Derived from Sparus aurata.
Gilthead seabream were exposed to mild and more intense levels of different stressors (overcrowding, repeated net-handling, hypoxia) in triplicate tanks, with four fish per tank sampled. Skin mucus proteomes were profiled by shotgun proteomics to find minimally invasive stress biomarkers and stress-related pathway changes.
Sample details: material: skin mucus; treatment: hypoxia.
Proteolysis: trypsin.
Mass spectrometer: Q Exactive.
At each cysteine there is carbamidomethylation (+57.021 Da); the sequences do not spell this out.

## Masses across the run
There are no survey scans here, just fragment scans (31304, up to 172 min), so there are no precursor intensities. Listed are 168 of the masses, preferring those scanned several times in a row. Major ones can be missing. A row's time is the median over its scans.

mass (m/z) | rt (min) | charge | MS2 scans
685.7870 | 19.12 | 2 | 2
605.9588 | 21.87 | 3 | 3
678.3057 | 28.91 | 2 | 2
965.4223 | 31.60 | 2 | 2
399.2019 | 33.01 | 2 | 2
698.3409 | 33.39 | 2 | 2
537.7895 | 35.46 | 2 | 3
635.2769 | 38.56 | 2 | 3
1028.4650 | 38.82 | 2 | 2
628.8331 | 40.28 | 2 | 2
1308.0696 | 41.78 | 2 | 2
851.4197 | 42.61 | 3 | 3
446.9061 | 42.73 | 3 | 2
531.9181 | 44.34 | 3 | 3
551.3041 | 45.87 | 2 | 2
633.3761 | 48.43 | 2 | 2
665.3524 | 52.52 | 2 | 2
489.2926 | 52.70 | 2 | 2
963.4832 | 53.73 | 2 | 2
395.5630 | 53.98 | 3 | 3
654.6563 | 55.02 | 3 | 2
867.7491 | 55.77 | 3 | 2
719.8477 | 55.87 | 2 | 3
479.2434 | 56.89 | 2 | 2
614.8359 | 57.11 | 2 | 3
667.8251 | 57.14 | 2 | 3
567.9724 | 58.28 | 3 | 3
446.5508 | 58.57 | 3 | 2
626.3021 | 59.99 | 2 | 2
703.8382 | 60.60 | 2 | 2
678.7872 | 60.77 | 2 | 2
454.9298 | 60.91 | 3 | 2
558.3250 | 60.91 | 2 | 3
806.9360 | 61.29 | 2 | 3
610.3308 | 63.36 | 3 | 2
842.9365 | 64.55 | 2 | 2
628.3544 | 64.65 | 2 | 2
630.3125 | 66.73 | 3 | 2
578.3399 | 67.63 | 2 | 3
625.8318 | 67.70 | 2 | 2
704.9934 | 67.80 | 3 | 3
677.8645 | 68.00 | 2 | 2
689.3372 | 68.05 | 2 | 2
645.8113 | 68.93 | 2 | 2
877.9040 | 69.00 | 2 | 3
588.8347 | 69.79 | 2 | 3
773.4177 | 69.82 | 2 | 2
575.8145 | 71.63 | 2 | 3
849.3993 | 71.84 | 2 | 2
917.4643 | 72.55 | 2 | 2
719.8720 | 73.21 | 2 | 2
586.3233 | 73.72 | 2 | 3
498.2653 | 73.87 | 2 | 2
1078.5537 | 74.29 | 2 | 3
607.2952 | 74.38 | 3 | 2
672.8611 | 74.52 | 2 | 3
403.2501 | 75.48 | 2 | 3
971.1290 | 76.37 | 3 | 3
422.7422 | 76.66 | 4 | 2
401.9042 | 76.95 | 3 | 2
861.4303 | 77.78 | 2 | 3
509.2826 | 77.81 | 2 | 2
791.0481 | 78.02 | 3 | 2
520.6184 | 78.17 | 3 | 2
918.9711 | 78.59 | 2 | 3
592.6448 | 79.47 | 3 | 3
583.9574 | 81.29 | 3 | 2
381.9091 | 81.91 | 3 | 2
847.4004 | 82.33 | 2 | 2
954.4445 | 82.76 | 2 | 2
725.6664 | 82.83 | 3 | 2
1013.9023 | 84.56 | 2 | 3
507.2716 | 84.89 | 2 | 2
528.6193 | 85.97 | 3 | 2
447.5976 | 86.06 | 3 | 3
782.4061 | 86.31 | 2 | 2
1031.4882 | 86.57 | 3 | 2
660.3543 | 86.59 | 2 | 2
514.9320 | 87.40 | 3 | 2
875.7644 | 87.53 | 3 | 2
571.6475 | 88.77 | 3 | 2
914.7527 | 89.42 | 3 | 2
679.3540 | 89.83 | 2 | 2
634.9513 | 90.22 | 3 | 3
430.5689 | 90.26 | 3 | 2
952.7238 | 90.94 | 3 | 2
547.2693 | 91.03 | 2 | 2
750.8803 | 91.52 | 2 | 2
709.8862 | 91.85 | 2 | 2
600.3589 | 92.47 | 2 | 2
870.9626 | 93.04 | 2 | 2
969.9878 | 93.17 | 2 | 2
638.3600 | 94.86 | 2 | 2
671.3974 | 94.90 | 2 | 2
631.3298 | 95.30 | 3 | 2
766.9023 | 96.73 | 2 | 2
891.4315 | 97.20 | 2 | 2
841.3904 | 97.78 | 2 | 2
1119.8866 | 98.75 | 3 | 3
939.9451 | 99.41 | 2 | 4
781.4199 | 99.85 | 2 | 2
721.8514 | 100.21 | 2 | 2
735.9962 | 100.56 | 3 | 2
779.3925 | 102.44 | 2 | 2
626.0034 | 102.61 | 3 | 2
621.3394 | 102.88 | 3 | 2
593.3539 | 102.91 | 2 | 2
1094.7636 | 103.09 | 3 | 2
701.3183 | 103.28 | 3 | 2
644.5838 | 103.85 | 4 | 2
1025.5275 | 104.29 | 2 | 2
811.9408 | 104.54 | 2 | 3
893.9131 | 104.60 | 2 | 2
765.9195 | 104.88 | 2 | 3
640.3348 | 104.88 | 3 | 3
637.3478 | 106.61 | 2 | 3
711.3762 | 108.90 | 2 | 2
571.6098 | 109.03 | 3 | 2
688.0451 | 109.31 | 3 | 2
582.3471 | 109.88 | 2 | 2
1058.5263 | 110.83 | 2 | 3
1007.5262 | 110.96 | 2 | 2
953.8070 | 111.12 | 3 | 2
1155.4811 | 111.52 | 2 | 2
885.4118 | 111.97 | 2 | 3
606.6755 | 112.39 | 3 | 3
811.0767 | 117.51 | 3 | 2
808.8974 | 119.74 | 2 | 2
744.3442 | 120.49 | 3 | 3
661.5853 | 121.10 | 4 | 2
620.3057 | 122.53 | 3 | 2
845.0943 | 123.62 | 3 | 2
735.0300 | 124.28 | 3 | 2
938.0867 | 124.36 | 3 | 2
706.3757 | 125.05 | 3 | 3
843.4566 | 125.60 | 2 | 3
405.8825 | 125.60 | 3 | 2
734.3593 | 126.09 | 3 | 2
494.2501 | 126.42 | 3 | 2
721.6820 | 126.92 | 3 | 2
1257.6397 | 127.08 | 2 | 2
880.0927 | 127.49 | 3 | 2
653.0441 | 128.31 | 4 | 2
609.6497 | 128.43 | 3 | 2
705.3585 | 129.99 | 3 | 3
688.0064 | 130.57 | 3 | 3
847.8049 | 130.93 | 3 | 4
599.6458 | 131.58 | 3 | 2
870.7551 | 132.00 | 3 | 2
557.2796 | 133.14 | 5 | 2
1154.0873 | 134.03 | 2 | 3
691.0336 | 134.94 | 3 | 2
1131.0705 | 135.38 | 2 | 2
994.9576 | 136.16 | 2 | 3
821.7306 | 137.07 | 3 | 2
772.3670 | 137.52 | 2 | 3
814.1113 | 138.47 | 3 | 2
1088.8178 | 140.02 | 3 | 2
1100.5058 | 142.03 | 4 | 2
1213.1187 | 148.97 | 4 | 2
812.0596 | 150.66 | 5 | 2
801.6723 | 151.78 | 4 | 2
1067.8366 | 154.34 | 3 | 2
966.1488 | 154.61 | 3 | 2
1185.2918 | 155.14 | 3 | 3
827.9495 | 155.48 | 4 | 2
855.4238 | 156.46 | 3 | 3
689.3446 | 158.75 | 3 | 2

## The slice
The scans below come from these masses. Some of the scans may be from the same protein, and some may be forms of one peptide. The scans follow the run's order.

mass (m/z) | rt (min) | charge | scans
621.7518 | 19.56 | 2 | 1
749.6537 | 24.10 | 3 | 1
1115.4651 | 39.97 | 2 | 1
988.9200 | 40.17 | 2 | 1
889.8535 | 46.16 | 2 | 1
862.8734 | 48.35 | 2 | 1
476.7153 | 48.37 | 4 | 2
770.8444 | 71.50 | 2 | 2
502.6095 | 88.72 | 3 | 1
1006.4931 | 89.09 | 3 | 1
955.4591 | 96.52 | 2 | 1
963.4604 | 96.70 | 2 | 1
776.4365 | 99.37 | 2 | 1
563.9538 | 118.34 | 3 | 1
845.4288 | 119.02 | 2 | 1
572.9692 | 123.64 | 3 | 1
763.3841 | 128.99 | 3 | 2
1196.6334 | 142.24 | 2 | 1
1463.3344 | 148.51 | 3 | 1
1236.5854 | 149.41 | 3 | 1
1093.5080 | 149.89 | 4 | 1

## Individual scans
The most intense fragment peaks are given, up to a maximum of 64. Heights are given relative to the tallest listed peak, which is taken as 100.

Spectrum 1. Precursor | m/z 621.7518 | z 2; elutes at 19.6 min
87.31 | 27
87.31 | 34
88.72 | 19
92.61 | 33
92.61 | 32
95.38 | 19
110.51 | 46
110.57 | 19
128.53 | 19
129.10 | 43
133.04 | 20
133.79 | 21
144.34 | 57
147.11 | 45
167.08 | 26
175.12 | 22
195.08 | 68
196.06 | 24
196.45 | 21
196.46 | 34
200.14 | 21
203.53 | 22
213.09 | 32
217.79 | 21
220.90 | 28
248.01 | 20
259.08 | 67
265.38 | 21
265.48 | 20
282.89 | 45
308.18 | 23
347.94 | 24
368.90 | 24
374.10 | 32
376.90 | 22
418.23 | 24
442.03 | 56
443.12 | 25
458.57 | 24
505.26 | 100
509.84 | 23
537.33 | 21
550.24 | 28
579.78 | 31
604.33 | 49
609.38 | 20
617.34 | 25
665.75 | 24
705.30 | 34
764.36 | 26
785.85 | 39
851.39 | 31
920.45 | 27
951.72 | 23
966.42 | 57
Candidates, best first:
- EM[Oxidation]DSCVSAAEK | 99%
Source protein: Proline dehydrogenase (prodhb, A0A671XMM6)
Matched peaks: 147.11 y1 +K | 418.23 y4 +AAE | 505.26 y5 +S | 604.33 y6 +V | 764.36 y7 +C | 851.39 y8 +S | 966.42 y9 +D | 129.10 y1-18 | 213.09 b2-64 | 259.08 b2-18 | 374.10 b3-18 | 133.04 C(cam) immonium

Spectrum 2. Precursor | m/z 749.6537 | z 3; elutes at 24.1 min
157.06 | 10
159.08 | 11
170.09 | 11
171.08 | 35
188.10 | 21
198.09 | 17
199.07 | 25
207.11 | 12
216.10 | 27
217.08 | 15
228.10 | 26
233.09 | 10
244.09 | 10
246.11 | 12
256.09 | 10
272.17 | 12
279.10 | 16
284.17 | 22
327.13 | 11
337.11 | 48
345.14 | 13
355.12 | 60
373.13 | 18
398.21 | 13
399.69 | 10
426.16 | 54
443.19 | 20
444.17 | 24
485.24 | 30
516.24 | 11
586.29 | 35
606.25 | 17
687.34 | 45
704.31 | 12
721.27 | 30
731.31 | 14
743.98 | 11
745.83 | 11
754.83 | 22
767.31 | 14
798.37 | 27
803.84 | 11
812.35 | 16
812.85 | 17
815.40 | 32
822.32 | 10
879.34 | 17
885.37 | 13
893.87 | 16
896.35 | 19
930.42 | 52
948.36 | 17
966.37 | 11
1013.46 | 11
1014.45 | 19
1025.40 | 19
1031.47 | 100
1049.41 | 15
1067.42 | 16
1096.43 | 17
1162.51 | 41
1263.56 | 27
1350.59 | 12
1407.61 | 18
Candidates, best first:
- QSSSAYDTGSTMTDQTTSNHK | 99%
Source protein: Family with sequence similarity 83 member Hb (fam83hb, A0A671UF93)
Matched peaks: 284.17 y2 +HK | 398.21 y3 +N | 485.24 y4 +S | 586.29 y5 +T | 687.34 y6 +T | 815.40 y7 +Q | 930.42 y8 +D | 1031.47 y9 +T | 516.24 y9^2+ | 1162.51 y10 +M | 1263.56 y11 +T | 1350.59 y12 +S | 1407.61 y13 +G | 704.31 y13^2+ | 754.83 y14^2+ +T | 812.35 y15^2+ +D | 893.87 y16^2+ +Y | 216.10 b2 +QS | 798.37 y7-17 | 399.69 y7-17^2+ | 1013.46 y9-18 | 1014.45 y9-17 | 745.83 y14-18^2+ | 803.84 y15-17^2+ | 885.37 y16-17^2+ | 198.09 b2-18 | 199.07 b2-17 | 373.13 b4-17 | 443.19 b5-18 | 444.17 b5-17 | 606.25 b6-18 | 721.27 b7-18 | 822.32 b8-18 | 879.34 b9-18 | 966.37 b10-18 | 1067.42 b11-18 | 188.10 a2 | 743.98 precursor-17^3+ | 159.08 internal SA | 217.08 internal DT | 228.10 internal SSA-18 | 233.09 internal TM | 244.09 internal DQ | 246.11 internal SSA | 279.10 internal YD | 327.13 internal TDQ-18 | 345.14 internal TDQ | 812.85 y15^2+ 13C
Probable co-eluting peptide: LCRGDECTCAEENCSMQK (3+), giving 731.31 b6 | 767.31 y6 | 896.35 y7 | 1025.40 y8 | 1096.43 y9

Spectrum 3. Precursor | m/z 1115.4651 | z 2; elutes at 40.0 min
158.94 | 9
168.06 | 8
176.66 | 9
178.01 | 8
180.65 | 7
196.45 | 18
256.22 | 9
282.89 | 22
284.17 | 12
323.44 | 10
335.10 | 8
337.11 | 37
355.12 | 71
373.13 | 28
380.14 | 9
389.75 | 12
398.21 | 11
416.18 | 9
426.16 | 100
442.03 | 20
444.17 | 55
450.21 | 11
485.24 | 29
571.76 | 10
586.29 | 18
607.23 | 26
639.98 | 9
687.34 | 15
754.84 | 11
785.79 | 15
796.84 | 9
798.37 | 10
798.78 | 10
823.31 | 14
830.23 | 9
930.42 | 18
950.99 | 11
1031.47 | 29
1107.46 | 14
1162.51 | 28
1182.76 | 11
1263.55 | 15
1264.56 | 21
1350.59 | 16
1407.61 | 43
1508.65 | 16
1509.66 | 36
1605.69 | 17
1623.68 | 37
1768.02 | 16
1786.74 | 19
Relative to scan 2, this peptide measures about 17.02 Da lighter. Recurring here: that scan's y6, y8, y9, y10, y11, y12, y13 and y14^2+.
Candidates, best first:
- [Gln->pyro-Glu]-QSSSAYDTGSTMTDQTTSNHK | 99%
Source protein: Family with sequence similarity 83 member Hb (fam83hb, A0A671UF93)
Matched peaks: 284.17 y2 +HK | 398.21 y3 +N | 485.24 y4 +S | 586.29 y5 +T | 687.34 y6 +T | 930.42 y8 +DQ | 1031.47 y9 +T | 1162.51 y10 +M | 1263.55 y11 +T | 1350.59 y12 +S | 1407.61 y13 +G | 1508.65 y14 +T | 754.84 y14^2+ | 1623.68 y15 +D | 1786.74 y16 +Y | 373.13 b4 | 444.17 b5 +A | 607.23 b6 +Y | 823.31 b8 +DT | 798.37 y7-17 | 1605.69 y15-18 | 355.12 b4-18 | 426.16 b5-18 | 416.18 a5 | 380.14 internal YDT | 1264.56 y11 13C

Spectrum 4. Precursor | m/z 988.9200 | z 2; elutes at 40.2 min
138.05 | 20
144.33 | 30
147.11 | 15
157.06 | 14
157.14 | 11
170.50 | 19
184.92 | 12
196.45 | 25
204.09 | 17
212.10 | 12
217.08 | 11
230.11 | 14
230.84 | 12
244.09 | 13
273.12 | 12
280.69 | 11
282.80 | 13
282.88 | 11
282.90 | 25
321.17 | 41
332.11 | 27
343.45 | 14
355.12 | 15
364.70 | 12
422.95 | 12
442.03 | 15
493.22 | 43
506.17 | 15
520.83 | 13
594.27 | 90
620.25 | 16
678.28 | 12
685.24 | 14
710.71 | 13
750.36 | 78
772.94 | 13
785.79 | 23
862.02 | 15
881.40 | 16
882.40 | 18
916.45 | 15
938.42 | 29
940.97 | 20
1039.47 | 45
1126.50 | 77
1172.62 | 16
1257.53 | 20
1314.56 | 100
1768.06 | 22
Candidates, best first:
- SSSEDRGMSTGMGVTGDSSK via the M+1 peak | 99%
Source protein: Family with sequence similarity 83 member Hb (fam83hb, A0A671UF93)
Matched peaks: 147.11 y1 +K | 321.17 y3 +SS | 493.22 y5 +GD | 594.27 y6 +T | 750.36 y8 +GV | 881.40 y9 +M | 938.42 y10 +G | 1039.47 y11 +T | 1126.50 y12 +S | 1257.53 y13 +M | 1314.56 y14 +G | 506.17 b5 | 157.06 b2-18 | 244.09 b3-18 | 217.08 internal SE | 332.11 internal SED | 882.40 y9 13C

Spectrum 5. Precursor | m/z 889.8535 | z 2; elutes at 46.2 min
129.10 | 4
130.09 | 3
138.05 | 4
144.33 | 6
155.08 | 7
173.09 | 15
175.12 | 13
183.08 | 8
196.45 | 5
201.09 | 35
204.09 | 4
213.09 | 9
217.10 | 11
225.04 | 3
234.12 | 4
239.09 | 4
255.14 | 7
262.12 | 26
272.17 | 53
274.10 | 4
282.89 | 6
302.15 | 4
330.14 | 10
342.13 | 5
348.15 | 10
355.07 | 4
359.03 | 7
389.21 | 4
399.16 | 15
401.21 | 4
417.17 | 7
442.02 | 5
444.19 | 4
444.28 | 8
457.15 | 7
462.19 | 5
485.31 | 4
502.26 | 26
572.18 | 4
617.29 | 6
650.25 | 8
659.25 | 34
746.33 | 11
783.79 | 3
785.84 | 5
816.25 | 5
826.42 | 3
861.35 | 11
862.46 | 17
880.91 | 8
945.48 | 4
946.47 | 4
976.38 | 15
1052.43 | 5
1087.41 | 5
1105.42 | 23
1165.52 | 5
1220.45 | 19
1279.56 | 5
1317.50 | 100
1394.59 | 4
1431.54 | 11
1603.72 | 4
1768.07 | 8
Candidates, best first:
- EAFNPDEDDEDTEPR | 99%
Source protein: cAMP-dependent protein kinase type II-alpha regulatory subunit (PRKAR2A, A0A671YT49)
Matched peaks: 175.12 y1 +R | 272.17 y2 +P | 401.21 y3 +E | 502.26 y4 +T | 617.29 y5 +D | 746.33 y6 +E | 861.35 y7 +D | 976.38 y8 +D | 1105.42 y9 +E | 1220.45 y10 +D | 1317.50 y11 +P | 659.25 y11^2+ | 1431.54 y12 +N | 201.09 b2 +EA | 348.15 b3 +F | 462.19 b4 +N | 255.14 y2-17 | 1087.41 y9-18 | 650.25 y11-18^2+ | 183.08 b2-18 | 330.14 b3-18 | 444.19 b4-18 | 173.09 a2 | 213.09 internal PD | 234.12 internal FN-28 | 262.12 internal FN | 342.13 internal PDE | 457.15 internal PDED | 572.18 internal PDEDD

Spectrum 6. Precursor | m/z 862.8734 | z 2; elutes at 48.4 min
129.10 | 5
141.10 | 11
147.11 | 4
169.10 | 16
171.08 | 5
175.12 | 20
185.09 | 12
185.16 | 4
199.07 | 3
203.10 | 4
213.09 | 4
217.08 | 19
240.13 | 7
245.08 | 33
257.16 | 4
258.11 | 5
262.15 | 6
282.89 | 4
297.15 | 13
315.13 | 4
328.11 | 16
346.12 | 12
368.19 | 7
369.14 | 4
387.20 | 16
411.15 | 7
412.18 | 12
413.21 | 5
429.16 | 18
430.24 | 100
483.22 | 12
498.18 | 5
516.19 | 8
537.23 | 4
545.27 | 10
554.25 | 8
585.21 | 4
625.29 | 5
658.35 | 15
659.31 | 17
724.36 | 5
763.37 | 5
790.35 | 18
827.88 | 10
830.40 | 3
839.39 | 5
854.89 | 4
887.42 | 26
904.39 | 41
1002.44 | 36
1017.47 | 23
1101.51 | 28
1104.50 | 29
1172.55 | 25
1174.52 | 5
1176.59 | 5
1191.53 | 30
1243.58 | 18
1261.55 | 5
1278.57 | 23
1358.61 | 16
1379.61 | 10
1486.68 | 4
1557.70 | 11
Candidates, best first:
- DETTSSSLNMNDPASR | 99%
Source protein: Family with sequence similarity 83 member Hb (fam83hb, A0A671UF93)
Matched peaks: 175.12 y1 +R | 262.15 y2 +S | 430.24 y4 +PA | 545.27 y5 +D | 659.31 y6 +N | 790.35 y7 +M | 904.39 y8 +N | 1017.47 y9 +L | 1104.50 y10 +S | 1191.53 y11 +S | 1278.57 y12 +S | 1379.61 y13 +T | 245.08 b2 +DE | 346.12 b3 +T | 413.21 y4-17 | 1174.52 y11-17 | 1261.55 y12-17 | 328.11 b3-18 | 429.16 b4-18 | 516.19 b5-18 | 217.08 a2 | 141.10 internal PA-28 | 169.10 internal PA | 185.09 internal DP-28 | 203.10 internal TT | 213.09 internal DP

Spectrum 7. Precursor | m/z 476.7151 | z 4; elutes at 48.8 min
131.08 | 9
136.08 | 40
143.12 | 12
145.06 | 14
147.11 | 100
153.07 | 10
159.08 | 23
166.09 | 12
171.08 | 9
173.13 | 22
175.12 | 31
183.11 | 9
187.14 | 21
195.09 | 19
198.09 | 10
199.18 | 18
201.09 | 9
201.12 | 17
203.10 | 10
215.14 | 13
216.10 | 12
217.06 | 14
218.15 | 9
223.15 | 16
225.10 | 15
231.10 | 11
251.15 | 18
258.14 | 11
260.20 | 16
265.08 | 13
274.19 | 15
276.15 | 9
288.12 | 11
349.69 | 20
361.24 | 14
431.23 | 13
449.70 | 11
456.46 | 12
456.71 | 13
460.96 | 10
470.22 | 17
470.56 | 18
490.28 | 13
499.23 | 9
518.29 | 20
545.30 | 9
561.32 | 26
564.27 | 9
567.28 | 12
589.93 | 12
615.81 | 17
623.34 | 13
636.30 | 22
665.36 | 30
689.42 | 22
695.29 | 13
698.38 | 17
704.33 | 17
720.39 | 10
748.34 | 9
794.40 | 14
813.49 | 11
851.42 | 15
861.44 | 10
Candidates, best first:
- M[Oxidation]NFSHGSHEYHAETIK | 99%
Source protein: Pyruvate kinase (PKM, A0A671VT28)
Matched peaks: 147.11 y1 +K | 260.20 y2 +I | 361.24 y3 +T | 490.28 y4 +E | 561.32 y5 +A | 698.38 y6 +H | 349.69 y6^2+ | 861.44 y7 +Y | 431.23 y7^2+ | 564.27 y9^2+ +HE | 636.30 y11^2+ +GS | 470.22 y12^3+ +H | 748.34 y13^2+ +S | 499.23 y13^3+ | 198.09 b2-64 | 136.08 Y immonium | 470.56 y12^3+ 13C

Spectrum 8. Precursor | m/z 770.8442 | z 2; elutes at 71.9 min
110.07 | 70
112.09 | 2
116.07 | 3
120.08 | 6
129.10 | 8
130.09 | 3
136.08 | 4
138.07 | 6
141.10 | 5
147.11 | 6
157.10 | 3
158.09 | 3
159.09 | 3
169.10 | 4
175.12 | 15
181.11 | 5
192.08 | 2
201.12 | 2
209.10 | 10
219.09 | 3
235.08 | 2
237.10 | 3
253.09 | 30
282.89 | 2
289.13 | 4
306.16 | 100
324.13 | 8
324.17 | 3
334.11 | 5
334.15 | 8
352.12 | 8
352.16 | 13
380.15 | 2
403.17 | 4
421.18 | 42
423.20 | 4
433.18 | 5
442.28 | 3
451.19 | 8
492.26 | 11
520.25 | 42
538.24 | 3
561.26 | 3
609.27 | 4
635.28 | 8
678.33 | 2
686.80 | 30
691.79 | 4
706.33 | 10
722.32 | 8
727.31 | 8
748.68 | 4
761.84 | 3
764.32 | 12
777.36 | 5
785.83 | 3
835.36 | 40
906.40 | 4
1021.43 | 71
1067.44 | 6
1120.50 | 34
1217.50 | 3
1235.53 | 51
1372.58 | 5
Candidates, best first:
- PAHDVWAEDVDMR | 99%
Source protein: Pyruvate kinase (PKM, A0A671VT28)
Matched peaks: 175.12 y1 +R | 635.28 y5 | 764.32 y6 +E | 835.36 y7 +A | 1372.58 y11 | 686.80 y11^2+ | 722.32 y12^2+ +A | 169.10 b2 +PA | 306.16 b3 +H | 421.18 b4 +D | 520.25 b5 +V | 706.33 b6 +W | 777.36 b7 +A | 906.40 b8 +E | 1021.43 b9 +D | 1120.50 b10 +V | 1235.53 b11 +D | 158.09 y1-17 | 289.13 y2-17 | 403.17 b4-18 | 141.10 a2 | 492.26 a5 | 678.33 a6 | 761.84 precursor-18^2+ | 181.11 internal AH-28 | 209.10 internal AH | 253.09 internal HD | 324.13 internal AHD | 352.16 internal HDV | 423.20 internal AHDV | 538.24 internal HDVW | 110.07 H immonium | 112.09 R-17 immonium | 159.09 W immonium

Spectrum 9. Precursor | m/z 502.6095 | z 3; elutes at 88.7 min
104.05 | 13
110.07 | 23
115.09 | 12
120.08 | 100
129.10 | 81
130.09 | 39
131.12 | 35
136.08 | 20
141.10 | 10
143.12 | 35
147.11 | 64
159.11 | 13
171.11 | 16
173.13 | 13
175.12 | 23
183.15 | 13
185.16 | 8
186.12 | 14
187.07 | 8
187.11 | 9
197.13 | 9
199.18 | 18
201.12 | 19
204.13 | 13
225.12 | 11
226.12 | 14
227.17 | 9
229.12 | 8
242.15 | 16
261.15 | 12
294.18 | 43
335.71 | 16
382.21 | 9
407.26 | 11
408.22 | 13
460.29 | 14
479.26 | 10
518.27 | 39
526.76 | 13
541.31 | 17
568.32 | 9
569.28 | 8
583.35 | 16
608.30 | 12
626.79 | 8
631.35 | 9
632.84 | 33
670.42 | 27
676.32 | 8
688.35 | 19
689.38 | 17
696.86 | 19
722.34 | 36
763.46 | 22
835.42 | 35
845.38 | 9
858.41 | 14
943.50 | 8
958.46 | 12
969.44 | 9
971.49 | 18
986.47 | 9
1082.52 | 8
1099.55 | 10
Candidates, best first:
- LQEACRDILLFK | 99%
Source protein: cAMP-dependent protein kinase type II-alpha regulatory subunit (PRKAR2A, A0A671YT49)
Matched peaks: 147.11 y1 +K | 294.18 y2 +F | 407.26 y3 +L | 204.13 y3^2+ | 568.32 y9^2+ | 632.84 y10^2+ +E | 696.86 y11^2+ +Q | 242.15 b2 +LQ | 986.47 b8 | 1099.55 b9 +L | 129.10 y1-18 | 130.09 y1-17 | 688.35 y11-17^2+ | 225.12 b2-17 | 969.44 b8-17 | 1082.52 b9-17 | 120.08 F immonium

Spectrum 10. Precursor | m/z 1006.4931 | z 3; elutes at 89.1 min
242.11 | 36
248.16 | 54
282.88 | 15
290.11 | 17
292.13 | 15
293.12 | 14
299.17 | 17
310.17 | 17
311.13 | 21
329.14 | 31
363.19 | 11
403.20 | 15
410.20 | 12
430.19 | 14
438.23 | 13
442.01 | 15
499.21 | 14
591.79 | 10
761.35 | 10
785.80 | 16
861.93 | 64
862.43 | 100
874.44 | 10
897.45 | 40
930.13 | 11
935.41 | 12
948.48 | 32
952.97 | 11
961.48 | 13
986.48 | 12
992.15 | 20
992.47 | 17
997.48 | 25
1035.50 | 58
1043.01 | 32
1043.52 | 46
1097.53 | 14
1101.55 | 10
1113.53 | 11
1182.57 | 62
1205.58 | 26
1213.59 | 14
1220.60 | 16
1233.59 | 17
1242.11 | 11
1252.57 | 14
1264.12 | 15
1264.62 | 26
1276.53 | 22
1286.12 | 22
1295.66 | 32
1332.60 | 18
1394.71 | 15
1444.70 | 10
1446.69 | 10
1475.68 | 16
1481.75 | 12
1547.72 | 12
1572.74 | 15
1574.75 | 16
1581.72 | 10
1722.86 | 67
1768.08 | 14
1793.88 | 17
Candidates, best first:
- TSTGTSGPSRYQAPGSSVLFSSNLRDDTK via the M+1 peak | 45%
- TSTGTSGPSRYQ[Deamidated]APGSSVLFSSNLRDDTK | 45%
Either deamidation, or the instrument picked a heavier isotope.
Source protein: Family with sequence similarity 83 member Hb (fam83hb, A0A671UF93)
Matched peaks under the best match: 248.16 y2 +TK | 363.19 y3 +D | 948.48 y8 | 1035.50 y9 +S | 1182.57 y10 +F | 591.79 y10^2+ | 1295.66 y11 +L | 1394.71 y12 +V | 1481.75 y13 +S | 1722.86 y16 +PGS | 861.93 y16^2+ | 1793.88 y17 +A | 897.45 y17^2+ | 961.48 y18^2+ +Q | 1043.01 y19^2+ +Y | 952.97 y18-17^2+ | 329.14 b4-18 | 430.19 b5-18 | 242.11 internal SGP | 292.13 internal YQ | 862.43 y16^2+ 13C | 1043.52 y19^2+ 13C

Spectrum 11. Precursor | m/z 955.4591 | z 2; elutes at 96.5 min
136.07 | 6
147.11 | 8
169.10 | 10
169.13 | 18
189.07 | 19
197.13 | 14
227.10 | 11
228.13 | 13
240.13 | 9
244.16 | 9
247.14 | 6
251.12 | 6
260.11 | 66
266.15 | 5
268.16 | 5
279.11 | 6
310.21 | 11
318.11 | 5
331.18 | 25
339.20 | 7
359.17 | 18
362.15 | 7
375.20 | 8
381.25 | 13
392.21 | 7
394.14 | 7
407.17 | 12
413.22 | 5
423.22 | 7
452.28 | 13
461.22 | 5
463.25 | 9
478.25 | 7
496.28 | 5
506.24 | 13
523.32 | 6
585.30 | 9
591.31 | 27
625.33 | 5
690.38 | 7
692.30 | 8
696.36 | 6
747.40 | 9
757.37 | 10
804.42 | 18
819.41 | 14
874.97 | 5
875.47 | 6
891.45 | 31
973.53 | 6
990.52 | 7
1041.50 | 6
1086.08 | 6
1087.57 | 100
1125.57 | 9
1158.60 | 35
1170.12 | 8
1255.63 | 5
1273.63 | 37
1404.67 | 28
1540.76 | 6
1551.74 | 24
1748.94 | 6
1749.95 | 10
Candidates, best first:
- MGAVFMDAPVSGGVGAASSAK | 99%
Source protein: 3-hydroxyisobutyrate dehydrogenase (HIBADH, A0A671UV77)
Matched peaks: 147.11 y1 +K | 392.21 y4 +SSA | 463.25 y5 +A | 591.31 y7 +GA | 690.38 y8 +V | 747.40 y9 +G | 804.42 y10 +G | 891.45 y11 +S | 990.52 y12 +V | 1087.57 y13 +P | 1158.60 y14 +A | 1273.63 y15 +D | 1404.67 y16 +M | 1551.74 y17 +F | 189.07 b2 +MG | 260.11 b3 +A | 359.17 b4 +V | 506.24 b5 +F | 1255.63 y15-18 | 331.18 a4 | 478.25 a5 | 169.10 internal AP | 169.13 internal PV-28 | 197.13 internal PV | 228.13 internal GAV | 247.14 internal VF | 251.12 internal FM-28 | 268.16 internal APV | 279.11 internal FM | 318.11 internal MDA | 375.20 internal GAVF | 394.14 internal FMD

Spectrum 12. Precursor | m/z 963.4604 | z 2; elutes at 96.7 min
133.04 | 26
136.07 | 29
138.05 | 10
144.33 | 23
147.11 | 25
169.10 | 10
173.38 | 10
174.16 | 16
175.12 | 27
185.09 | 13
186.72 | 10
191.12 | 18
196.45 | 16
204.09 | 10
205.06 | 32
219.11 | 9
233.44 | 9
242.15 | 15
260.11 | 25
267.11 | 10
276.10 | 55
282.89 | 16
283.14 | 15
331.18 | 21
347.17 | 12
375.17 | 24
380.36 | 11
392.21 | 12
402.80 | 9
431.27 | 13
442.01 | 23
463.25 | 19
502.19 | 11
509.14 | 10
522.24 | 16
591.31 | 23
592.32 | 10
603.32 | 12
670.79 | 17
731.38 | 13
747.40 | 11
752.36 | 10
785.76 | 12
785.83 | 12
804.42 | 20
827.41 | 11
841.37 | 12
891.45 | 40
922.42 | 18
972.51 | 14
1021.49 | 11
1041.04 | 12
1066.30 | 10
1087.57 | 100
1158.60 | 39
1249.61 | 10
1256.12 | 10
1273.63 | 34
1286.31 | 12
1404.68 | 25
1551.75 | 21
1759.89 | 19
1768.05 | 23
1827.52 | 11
Compared with scan 11, this peptide measures about 16.00 Da heavier. The peaks in common include that scan's y9, y10, y11, y13, y14, y15, y16 and y17. Shifted by that mass: that scan's b3 to 276.10, b4 to 375.17, b5 to 522.24.
Candidates, best first:
- M[Oxidation]GAVFMDAPVSGGVGAASSAK | 99%
Source protein: 3-hydroxyisobutyrate dehydrogenase (HIBADH, A0A671UV77)
Matched peaks: 147.11 y1 +K | 392.21 y4 +SSA | 463.25 y5 +A | 591.31 y7 +GA | 747.40 y9 +GV | 804.42 y10 +G | 891.45 y11 +S | 1087.57 y13 +PV | 1158.60 y14 +A | 1273.63 y15 +D | 1404.68 y16 +M | 1551.75 y17 +F | 205.06 b2 +M[Oxidation]G | 276.10 b3 +A | 375.17 b4 +V | 522.24 b5 +F | 972.51 y12-18 | 347.17 a4 | 169.10 internal AP

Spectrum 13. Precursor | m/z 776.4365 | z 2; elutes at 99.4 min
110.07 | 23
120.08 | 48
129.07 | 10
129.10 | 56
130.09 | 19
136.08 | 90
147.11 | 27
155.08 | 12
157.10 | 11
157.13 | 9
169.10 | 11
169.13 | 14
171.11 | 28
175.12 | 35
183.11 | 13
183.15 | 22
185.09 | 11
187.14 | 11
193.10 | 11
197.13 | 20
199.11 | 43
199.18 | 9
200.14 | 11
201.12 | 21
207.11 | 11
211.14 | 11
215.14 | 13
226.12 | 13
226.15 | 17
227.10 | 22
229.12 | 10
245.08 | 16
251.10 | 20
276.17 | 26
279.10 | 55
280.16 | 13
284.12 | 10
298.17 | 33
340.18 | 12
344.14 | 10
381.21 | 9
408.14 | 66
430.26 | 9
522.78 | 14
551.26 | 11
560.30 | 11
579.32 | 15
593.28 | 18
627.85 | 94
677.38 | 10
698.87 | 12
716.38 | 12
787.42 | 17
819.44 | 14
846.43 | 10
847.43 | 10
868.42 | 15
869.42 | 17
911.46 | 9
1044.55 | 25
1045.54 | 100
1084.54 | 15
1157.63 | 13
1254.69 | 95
Candidates, best first:
- TPVPLGSLAHQIYR | 99%
Source protein: 3-hydroxyisobutyrate dehydrogenase (HIBADH, A0A671UV77)
Matched peaks: 175.12 y1 +R | 579.32 y4 +QIY | 716.38 y5 +H | 787.42 y6 +A | 1044.55 y9 +GSL | 522.78 y9^2+ | 1157.63 y10 +L | 1254.69 y11 +P | 627.85 y11^2+ | 677.38 y12^2+ +V | 199.11 b2 +TP | 298.17 b3 +V | 280.16 b3-18 | 171.11 a2 | 110.07 H immonium | 136.08 Y immonium

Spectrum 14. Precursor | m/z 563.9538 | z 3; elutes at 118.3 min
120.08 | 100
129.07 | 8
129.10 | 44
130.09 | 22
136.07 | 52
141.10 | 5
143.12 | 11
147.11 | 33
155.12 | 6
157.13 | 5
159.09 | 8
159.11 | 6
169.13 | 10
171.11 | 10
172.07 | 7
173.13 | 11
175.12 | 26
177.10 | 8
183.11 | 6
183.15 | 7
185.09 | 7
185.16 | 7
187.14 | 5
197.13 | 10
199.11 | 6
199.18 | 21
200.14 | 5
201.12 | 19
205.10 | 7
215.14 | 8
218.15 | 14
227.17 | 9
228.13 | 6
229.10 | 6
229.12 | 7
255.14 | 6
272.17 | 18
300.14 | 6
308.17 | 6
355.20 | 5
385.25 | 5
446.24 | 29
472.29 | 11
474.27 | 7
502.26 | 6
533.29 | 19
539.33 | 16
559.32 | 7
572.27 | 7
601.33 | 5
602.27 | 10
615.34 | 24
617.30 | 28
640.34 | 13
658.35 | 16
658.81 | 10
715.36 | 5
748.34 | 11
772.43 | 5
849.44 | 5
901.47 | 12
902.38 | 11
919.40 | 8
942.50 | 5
Candidates, best first:
- TPVGFVGLGNMGNPMAK | 99%
Source protein: 3-hydroxyisobutyrate dehydrogenase (HIBADH, A0A671UV77)
Matched peaks: 147.11 y1 +K | 218.15 y2 +A | 446.24 y4 +PM | 617.30 y6 +GN | 748.34 y7 +M | 919.40 y9 +GN | 199.11 b2 +TP | 355.20 b4 +VG | 502.26 b5 +F | 601.33 b6 +V | 658.35 b7 +G | 942.50 b10 +LGN | 129.10 y1-18 | 130.09 y1-17 | 200.14 y2-18 | 201.12 y2-17 | 902.38 y9-17 | 640.34 b7-18 | 171.11 a2 | 474.27 a5 | 169.13 internal PV-28 | 172.07 internal GN | 177.10 internal GF-28 | 197.13 internal PV | 205.10 internal GF | 228.13 internal GLG | 229.10 internal PM | 300.14 internal PMA | 120.08 F immonium

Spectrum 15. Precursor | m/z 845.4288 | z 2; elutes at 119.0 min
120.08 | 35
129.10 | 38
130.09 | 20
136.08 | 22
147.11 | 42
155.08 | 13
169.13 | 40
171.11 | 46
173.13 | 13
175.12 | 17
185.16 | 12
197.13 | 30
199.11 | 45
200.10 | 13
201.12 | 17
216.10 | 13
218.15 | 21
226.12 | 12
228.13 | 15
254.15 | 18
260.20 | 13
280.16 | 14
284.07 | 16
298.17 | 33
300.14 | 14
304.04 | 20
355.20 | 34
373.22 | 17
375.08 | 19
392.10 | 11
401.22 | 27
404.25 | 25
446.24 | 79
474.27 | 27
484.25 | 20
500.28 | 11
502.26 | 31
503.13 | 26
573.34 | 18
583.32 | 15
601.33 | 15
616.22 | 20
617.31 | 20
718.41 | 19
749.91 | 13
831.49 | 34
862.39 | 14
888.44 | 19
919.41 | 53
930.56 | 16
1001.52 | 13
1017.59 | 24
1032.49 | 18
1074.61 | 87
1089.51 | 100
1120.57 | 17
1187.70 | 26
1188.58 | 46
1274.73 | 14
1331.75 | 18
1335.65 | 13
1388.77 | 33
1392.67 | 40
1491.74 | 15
The same neutral mass as scan 14, at another charge. Shared peaks include scan 14's b4, b5, b6, y1, y2, y4, y6 and y9.
Candidates, best first:
- TPVGFVGLGNMGNPMAK | 99%
Source protein: 3-hydroxyisobutyrate dehydrogenase (HIBADH, A0A671UV77)
Matched peaks: 147.11 y1 +K | 218.15 y2 +A | 446.24 y4 +PM | 617.31 y6 +GN | 862.39 y8 +NM | 919.41 y9 +G | 1032.49 y10 +L | 1089.51 y11 +G | 1188.58 y12 +V | 1335.65 y13 +F | 1392.67 y14 +G | 1491.74 y15 +V | 199.11 b2 +TP | 298.17 b3 +V | 355.20 b4 +G | 502.26 b5 +F | 601.33 b6 +V | 129.10 y1-18 | 130.09 y1-17 | 201.12 y2-17 | 280.16 b3-18 | 484.25 b5-18 | 583.32 b6-18 | 171.11 a2 | 474.27 a5 | 573.34 a6 | 169.13 internal PV-28 | 197.13 internal PV | 228.13 internal GLG | 254.15 internal PVG | 300.14 internal PMA | 401.22 internal PVGF | 500.28 internal PVGFV | 120.08 F immonium

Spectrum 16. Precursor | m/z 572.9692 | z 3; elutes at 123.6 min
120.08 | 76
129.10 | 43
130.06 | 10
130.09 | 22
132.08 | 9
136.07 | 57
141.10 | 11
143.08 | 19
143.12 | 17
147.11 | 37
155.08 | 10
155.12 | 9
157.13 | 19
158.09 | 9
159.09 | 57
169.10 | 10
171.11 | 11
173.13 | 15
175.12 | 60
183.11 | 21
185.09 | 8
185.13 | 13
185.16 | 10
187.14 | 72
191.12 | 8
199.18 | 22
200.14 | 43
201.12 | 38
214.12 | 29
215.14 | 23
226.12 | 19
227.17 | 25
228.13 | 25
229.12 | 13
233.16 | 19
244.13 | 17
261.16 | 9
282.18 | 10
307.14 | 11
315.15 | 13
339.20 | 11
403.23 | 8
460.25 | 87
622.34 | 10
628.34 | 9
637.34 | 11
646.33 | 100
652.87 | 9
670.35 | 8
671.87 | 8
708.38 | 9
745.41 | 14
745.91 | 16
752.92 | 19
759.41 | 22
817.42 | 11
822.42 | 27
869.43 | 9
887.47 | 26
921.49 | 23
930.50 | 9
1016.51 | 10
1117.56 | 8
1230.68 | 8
Candidates, best first:
- AATIAATTEGALWGLDR | 99%
Source protein: cAMP-dependent protein kinase type II-alpha regulatory subunit (PRKAR2A, A0A671YT49)
Matched peaks: 175.12 y1 +R | 403.23 y3 +LD | 460.25 y4 +G | 646.33 y5 +W | 759.41 y6 +L | 887.47 y8 +GA | 1016.51 y9 +E | 1117.56 y10 +T | 143.08 b2 +AA | 244.13 b3 +T | 158.09 y1-17 | 315.15 y5-17^2+ | 226.12 b3-18 | 339.20 b4-18 | 869.43 b10-18 | 159.09 W immonium

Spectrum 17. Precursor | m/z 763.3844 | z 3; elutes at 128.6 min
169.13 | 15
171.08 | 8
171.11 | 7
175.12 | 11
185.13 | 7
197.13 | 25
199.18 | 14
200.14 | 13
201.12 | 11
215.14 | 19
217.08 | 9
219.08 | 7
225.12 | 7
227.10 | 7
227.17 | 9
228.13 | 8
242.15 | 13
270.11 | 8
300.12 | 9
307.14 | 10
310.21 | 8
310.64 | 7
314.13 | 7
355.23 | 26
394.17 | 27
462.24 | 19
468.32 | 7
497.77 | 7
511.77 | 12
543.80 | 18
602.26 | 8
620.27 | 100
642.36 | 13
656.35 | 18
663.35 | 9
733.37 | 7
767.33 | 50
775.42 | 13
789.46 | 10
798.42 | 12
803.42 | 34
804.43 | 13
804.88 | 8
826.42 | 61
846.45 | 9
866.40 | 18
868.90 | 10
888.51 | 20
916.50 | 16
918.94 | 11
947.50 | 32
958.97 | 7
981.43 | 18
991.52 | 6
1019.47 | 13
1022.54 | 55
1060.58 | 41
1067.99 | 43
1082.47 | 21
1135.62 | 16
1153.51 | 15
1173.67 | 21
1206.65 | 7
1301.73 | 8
Candidates, best first:
- NLLQHGYPVIATDVFPESCK | 99%
Source protein: 3-hydroxyisobutyrate dehydrogenase (HIBADH, A0A671UV77)
Matched peaks: 307.14 y2 +CK | 394.17 y3 +S | 620.27 y5 +PE | 310.64 y5^2+ | 767.33 y6 +F | 866.40 y7 +V | 981.43 y8 +D | 1082.47 y9 +T | 1153.51 y10 +A | 228.13 b2 +NL | 663.35 b6 | 826.42 b7 +Y | 462.24 b8^2+ +P | 1022.54 b9 +V | 511.77 b9^2+ | 1135.62 b10 +I | 1206.65 b11 +A | 602.26 y5-18 | 804.88 y14-17^2+ | 200.14 a2 | 798.42 a7 | 169.13 internal PV-28 | 185.13 internal IA | 197.13 internal PV | 199.18 internal LL-28 | 217.08 internal TD | 227.10 internal PE | 227.17 internal LL | 242.15 internal LQ | 310.21 internal PVI | 314.13 internal PES | 355.23 internal LLQ

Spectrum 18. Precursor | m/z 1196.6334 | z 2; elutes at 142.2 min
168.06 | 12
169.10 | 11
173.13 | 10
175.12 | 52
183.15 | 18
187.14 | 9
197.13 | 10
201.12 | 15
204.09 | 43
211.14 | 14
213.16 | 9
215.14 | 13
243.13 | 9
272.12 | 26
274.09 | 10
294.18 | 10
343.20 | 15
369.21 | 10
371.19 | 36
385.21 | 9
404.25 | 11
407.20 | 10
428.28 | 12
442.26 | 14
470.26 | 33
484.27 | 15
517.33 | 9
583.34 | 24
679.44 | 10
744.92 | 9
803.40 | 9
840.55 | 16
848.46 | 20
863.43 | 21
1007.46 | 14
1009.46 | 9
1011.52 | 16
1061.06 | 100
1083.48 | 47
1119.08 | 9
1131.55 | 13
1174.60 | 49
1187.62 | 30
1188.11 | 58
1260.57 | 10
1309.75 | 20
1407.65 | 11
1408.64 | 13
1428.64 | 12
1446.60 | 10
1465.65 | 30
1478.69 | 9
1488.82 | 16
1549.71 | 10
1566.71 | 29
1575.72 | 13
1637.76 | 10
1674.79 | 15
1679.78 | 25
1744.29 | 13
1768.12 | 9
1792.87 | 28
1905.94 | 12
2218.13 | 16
Candidates, best first:
- VGDVVIILTGWRPGSGYTNTMR | 90%
Source protein: Pyruvate kinase (PKM, A0A671VT28)
Matched peaks: 175.12 y1 +R | 407.20 y3 +TM | 1083.48 y10 | 1011.52 y18^2+ | 1061.06 y19^2+ +V | 272.12 b3 +VGD | 371.19 b4 +V | 470.26 b5 +V | 583.34 b6 +I | 1309.75 b12 | 2218.13 b21 | 1407.65 y12-18 | 1408.64 y12-17 | 1465.65 y13-17 | 1566.71 y14-17 | 1679.78 y15-17 | 1792.87 y16-17 | 1905.94 y17-17 | 343.20 a4 | 442.26 a5 | 1187.62 precursor-18^2+ | 1188.11 precursor-17^2+ | 187.14 internal LT-28 | 197.13 internal LT-18 | 213.16 internal VI | 215.14 internal LT

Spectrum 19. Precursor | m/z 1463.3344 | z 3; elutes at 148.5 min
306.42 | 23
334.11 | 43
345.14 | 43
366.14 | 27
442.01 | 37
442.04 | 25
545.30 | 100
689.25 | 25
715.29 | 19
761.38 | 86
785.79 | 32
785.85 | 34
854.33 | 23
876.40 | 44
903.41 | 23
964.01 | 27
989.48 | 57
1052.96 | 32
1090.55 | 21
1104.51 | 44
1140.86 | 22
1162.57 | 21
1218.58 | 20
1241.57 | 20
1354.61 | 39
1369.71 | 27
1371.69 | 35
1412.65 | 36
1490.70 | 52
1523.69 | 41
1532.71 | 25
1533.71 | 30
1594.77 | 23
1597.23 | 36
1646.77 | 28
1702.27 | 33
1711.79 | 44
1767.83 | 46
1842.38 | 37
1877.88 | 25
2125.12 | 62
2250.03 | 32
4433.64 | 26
Candidates, best first:
- TQDM[Oxidation]GSAFIQTQQLN[Deamidated]AAMADTFLEHMCLLDIDSEPTTAR | 55%
- TQDM[Oxidation]GSAFIQ[Deamidated]TQQLNAAMADTFLEHMCLLDIDSEPTTAR | 15%
- TQDM[Oxidation]GSAFIQTQQLNAAMADTFLEHMCLLDIDSEPTTAR via the M+1 peak | 10%
- TQDM[Oxidation]GSAFIQTQQ[Deamidated]LNAAMADTFLEHMCLLDIDSEPTTAR | 5%
Either deamidation, or the instrument picked a heavier isotope.
Source protein: Pyruvate kinase (PKM, A0A671VT28)
Matched peaks under the best match: 545.30 y5 | 761.38 y7 +SE | 876.40 y8 +D | 989.48 y9 +I | 1104.51 y10 +D | 1490.70 y13 +CLL | 1354.61 y24^2+ | 1532.71 y27^2+ +QLN[Deamidated] | 1767.83 y31^2+ | 345.14 b3 +TQD | 854.33 b8 | 1523.69 y27-18^2+ | 1702.27 y30-18^2+ | 689.25 b7-18 | 903.41 b9-64

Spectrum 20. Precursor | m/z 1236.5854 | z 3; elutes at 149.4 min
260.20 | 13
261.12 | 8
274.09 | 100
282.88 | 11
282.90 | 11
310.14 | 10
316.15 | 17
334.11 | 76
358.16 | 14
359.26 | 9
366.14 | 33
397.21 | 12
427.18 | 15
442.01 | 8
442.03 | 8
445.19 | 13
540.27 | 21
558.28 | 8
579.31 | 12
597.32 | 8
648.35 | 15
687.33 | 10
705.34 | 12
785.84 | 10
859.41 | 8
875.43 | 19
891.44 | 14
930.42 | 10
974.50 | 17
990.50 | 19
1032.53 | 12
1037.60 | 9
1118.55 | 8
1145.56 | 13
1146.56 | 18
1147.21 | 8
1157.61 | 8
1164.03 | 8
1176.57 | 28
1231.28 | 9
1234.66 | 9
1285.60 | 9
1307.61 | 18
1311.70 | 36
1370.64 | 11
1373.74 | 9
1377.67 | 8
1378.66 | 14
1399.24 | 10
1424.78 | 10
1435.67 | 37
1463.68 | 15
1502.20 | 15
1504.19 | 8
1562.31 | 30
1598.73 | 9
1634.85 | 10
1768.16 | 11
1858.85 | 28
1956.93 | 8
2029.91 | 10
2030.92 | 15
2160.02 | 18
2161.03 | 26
Candidates, best first:
- SLDELFPPTTTVFMVGNPYYGAMGEVQDSSDVIK | 90%
Source protein: 5'-3' exoribonuclease 1 (XRN1, A0A671WIT7)
Matched peaks: 260.20 y2 +IK | 359.26 y3 +V | 648.35 y6 +SSD | 891.44 y8 +QD | 990.50 y9 +V | 1176.57 y11 +GE | 1307.61 y12 +M | 1378.66 y13 +A | 1435.67 y14 +G | 1598.73 y15 +Y | 1858.85 y17 +PY | 2029.91 y19 +GN | 1502.20 y28^2+ | 316.15 b3 +SLD | 445.19 b4 +E | 558.28 b5 +L | 705.34 b6 +F | 427.18 b4-18 | 540.27 b5-18 | 687.33 b6-18 | 358.16 internal LDE | 397.21 internal PPTT | 597.32 internal PPTTTV | 2030.92 y19 13C

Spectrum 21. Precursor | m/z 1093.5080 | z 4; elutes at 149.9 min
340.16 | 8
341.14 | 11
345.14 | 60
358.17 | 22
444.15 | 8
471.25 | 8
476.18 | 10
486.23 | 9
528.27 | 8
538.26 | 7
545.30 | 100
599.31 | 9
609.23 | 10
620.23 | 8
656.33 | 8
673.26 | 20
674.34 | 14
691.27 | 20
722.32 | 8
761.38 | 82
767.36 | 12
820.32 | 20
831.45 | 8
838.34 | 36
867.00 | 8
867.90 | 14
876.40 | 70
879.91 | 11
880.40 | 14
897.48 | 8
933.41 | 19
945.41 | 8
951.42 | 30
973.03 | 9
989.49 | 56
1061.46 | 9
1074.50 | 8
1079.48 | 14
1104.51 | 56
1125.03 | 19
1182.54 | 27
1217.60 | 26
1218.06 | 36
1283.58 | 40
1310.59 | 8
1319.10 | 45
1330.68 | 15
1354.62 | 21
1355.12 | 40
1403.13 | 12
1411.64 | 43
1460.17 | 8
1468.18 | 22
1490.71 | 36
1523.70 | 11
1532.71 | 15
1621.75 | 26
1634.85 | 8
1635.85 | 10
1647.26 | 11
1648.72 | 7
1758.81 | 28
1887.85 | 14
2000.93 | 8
Candidates, best first:
- TQDMGSAFIQTQQLNAAMADTFLEHMCLLDIDSEPTTAR | 99%
Source protein: Pyruvate kinase (PKM, A0A671VT28)
Matched peaks: 545.30 y5 | 674.34 y6 +E | 761.38 y7 +S | 876.40 y8 +D | 989.49 y9 +I | 1104.51 y10 +D | 1217.60 y11 +L | 1330.68 y12 +L | 1490.71 y13 +C | 1621.75 y14 +M | 1758.81 y15 +H | 879.91 y15^2+ | 1887.85 y16 +E | 2000.93 y17 +L | 1074.50 y18^2+ +F | 1125.03 y19^2+ +T | 1182.54 y20^2+ +D | 1218.06 y21^2+ +A | 1283.58 y22^2+ +M | 1319.10 y23^2+ +A | 1354.62 y24^2+ +A | 1411.64 y25^2+ +N | 1468.18 y26^2+ +L | 345.14 b3 +TQD | 476.18 b4 +M | 620.23 b6 +GS | 691.27 b7 +A | 838.34 b8 +F | 951.42 b9 +I | 1079.48 b10 +Q | 528.27 y5-17 | 656.33 y6-18 | 1310.59 y23-17^2+ | 1403.13 y25-17^2+ | 1523.70 y27-17^2+ | 673.26 b7-18 | 820.32 b8-18 | 933.41 b9-18 | 1061.46 b10-18 | 1532.71 b14-17 | 340.16 internal QTQ-18 | 358.17 internal QTQ | 471.25 internal IQTQ | 486.23 internal QTQQ | 880.40 y15^2+ 13C | 1355.12 y24^2+ 13C

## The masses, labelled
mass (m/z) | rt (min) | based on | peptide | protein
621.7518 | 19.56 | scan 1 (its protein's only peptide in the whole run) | EM[Oxidation]DSCVSAAEK | prodhb (rests on one peptide)
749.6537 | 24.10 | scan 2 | QSSSAYDTGSTMTDQTTSNHK | fam83hb
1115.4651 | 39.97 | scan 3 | [Gln->pyro-Glu]-QSSSAYDTGSTMTDQTTSNHK | fam83hb
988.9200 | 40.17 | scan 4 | SSSEDRGMSTGMGVTGDSSK via the M+1 peak | fam83hb
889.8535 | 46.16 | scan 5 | EAFNPDEDDEDTEPR | PRKAR2A
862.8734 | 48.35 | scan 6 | DETTSSSLNMNDPASR | fam83hb
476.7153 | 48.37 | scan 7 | M[Oxidation]NFSHGSHEYHAETIK | PKM
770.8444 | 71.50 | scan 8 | PAHDVWAEDVDMR | PKM
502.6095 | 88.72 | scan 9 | LQEACRDILLFK | PRKAR2A
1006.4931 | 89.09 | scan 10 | TSTGTSGPSRYQAPGSSVLFSSNLRDDTK via the M+1 peak (uncertain) | fam83hb
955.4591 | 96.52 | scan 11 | MGAVFMDAPVSGGVGAASSAK | HIBADH
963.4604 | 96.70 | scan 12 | M[Oxidation]GAVFMDAPVSGGVGAASSAK | HIBADH
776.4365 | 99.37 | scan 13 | TPVPLGSLAHQIYR | HIBADH
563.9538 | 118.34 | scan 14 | TPVGFVGLGNMGNPMAK | HIBADH
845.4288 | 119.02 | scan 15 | TPVGFVGLGNMGNPMAK | HIBADH
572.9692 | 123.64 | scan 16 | AATIAATTEGALWGLDR | PRKAR2A
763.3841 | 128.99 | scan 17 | NLLQHGYPVIATDVFPESCK | HIBADH
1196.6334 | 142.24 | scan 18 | VGDVVIILTGWRPGSGYTNTMR | PKM
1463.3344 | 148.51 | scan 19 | TQDM[Oxidation]GSAFIQTQQLN[Deamidated]AAMADTFLEHMCLLDIDSEPTTAR (uncertain) | PKM
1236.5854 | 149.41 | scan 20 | SLDELFPPTTTVFMVGNPYYGAMGEVQDSSDVIK | XRN1
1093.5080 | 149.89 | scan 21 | TQDMGSAFIQTQQLNAAMADTFLEHMCLLDIDSEPTTAR | PKM

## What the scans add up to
- Scans 2, 3, 4, 6 and 10: 4 peptides of Family with sequence similarity 83 member Hb (fam83hb, A0A671UF93). These scans cover residues 808-823, 1050-1069 and 1071-1120 of its 1202 residues.
- Scans 5, 9 and 16: 3 peptides of cAMP-dependent protein kinase type II-alpha regulatory subunit (PRKAR2A, A0A671YT49). These scans cover residues 98-112, 125-136 and 220-236 of its 402 residues.
- Scans 7, 8, 18, 19 and 21: 4 peptides of Pyruvate kinase (PKM, A0A671VT28). These scans cover residues 27-65, 96-111, 499-511 and 527-548 of its 553 residues.
- Scans 11, 12, 13, 14, 15 and 17: 4 peptides of 3-hydroxyisobutyrate dehydrogenase (HIBADH, A0A671UV77). These scans cover residues 33-69, 143-163 and 291-304 of its 330 residues.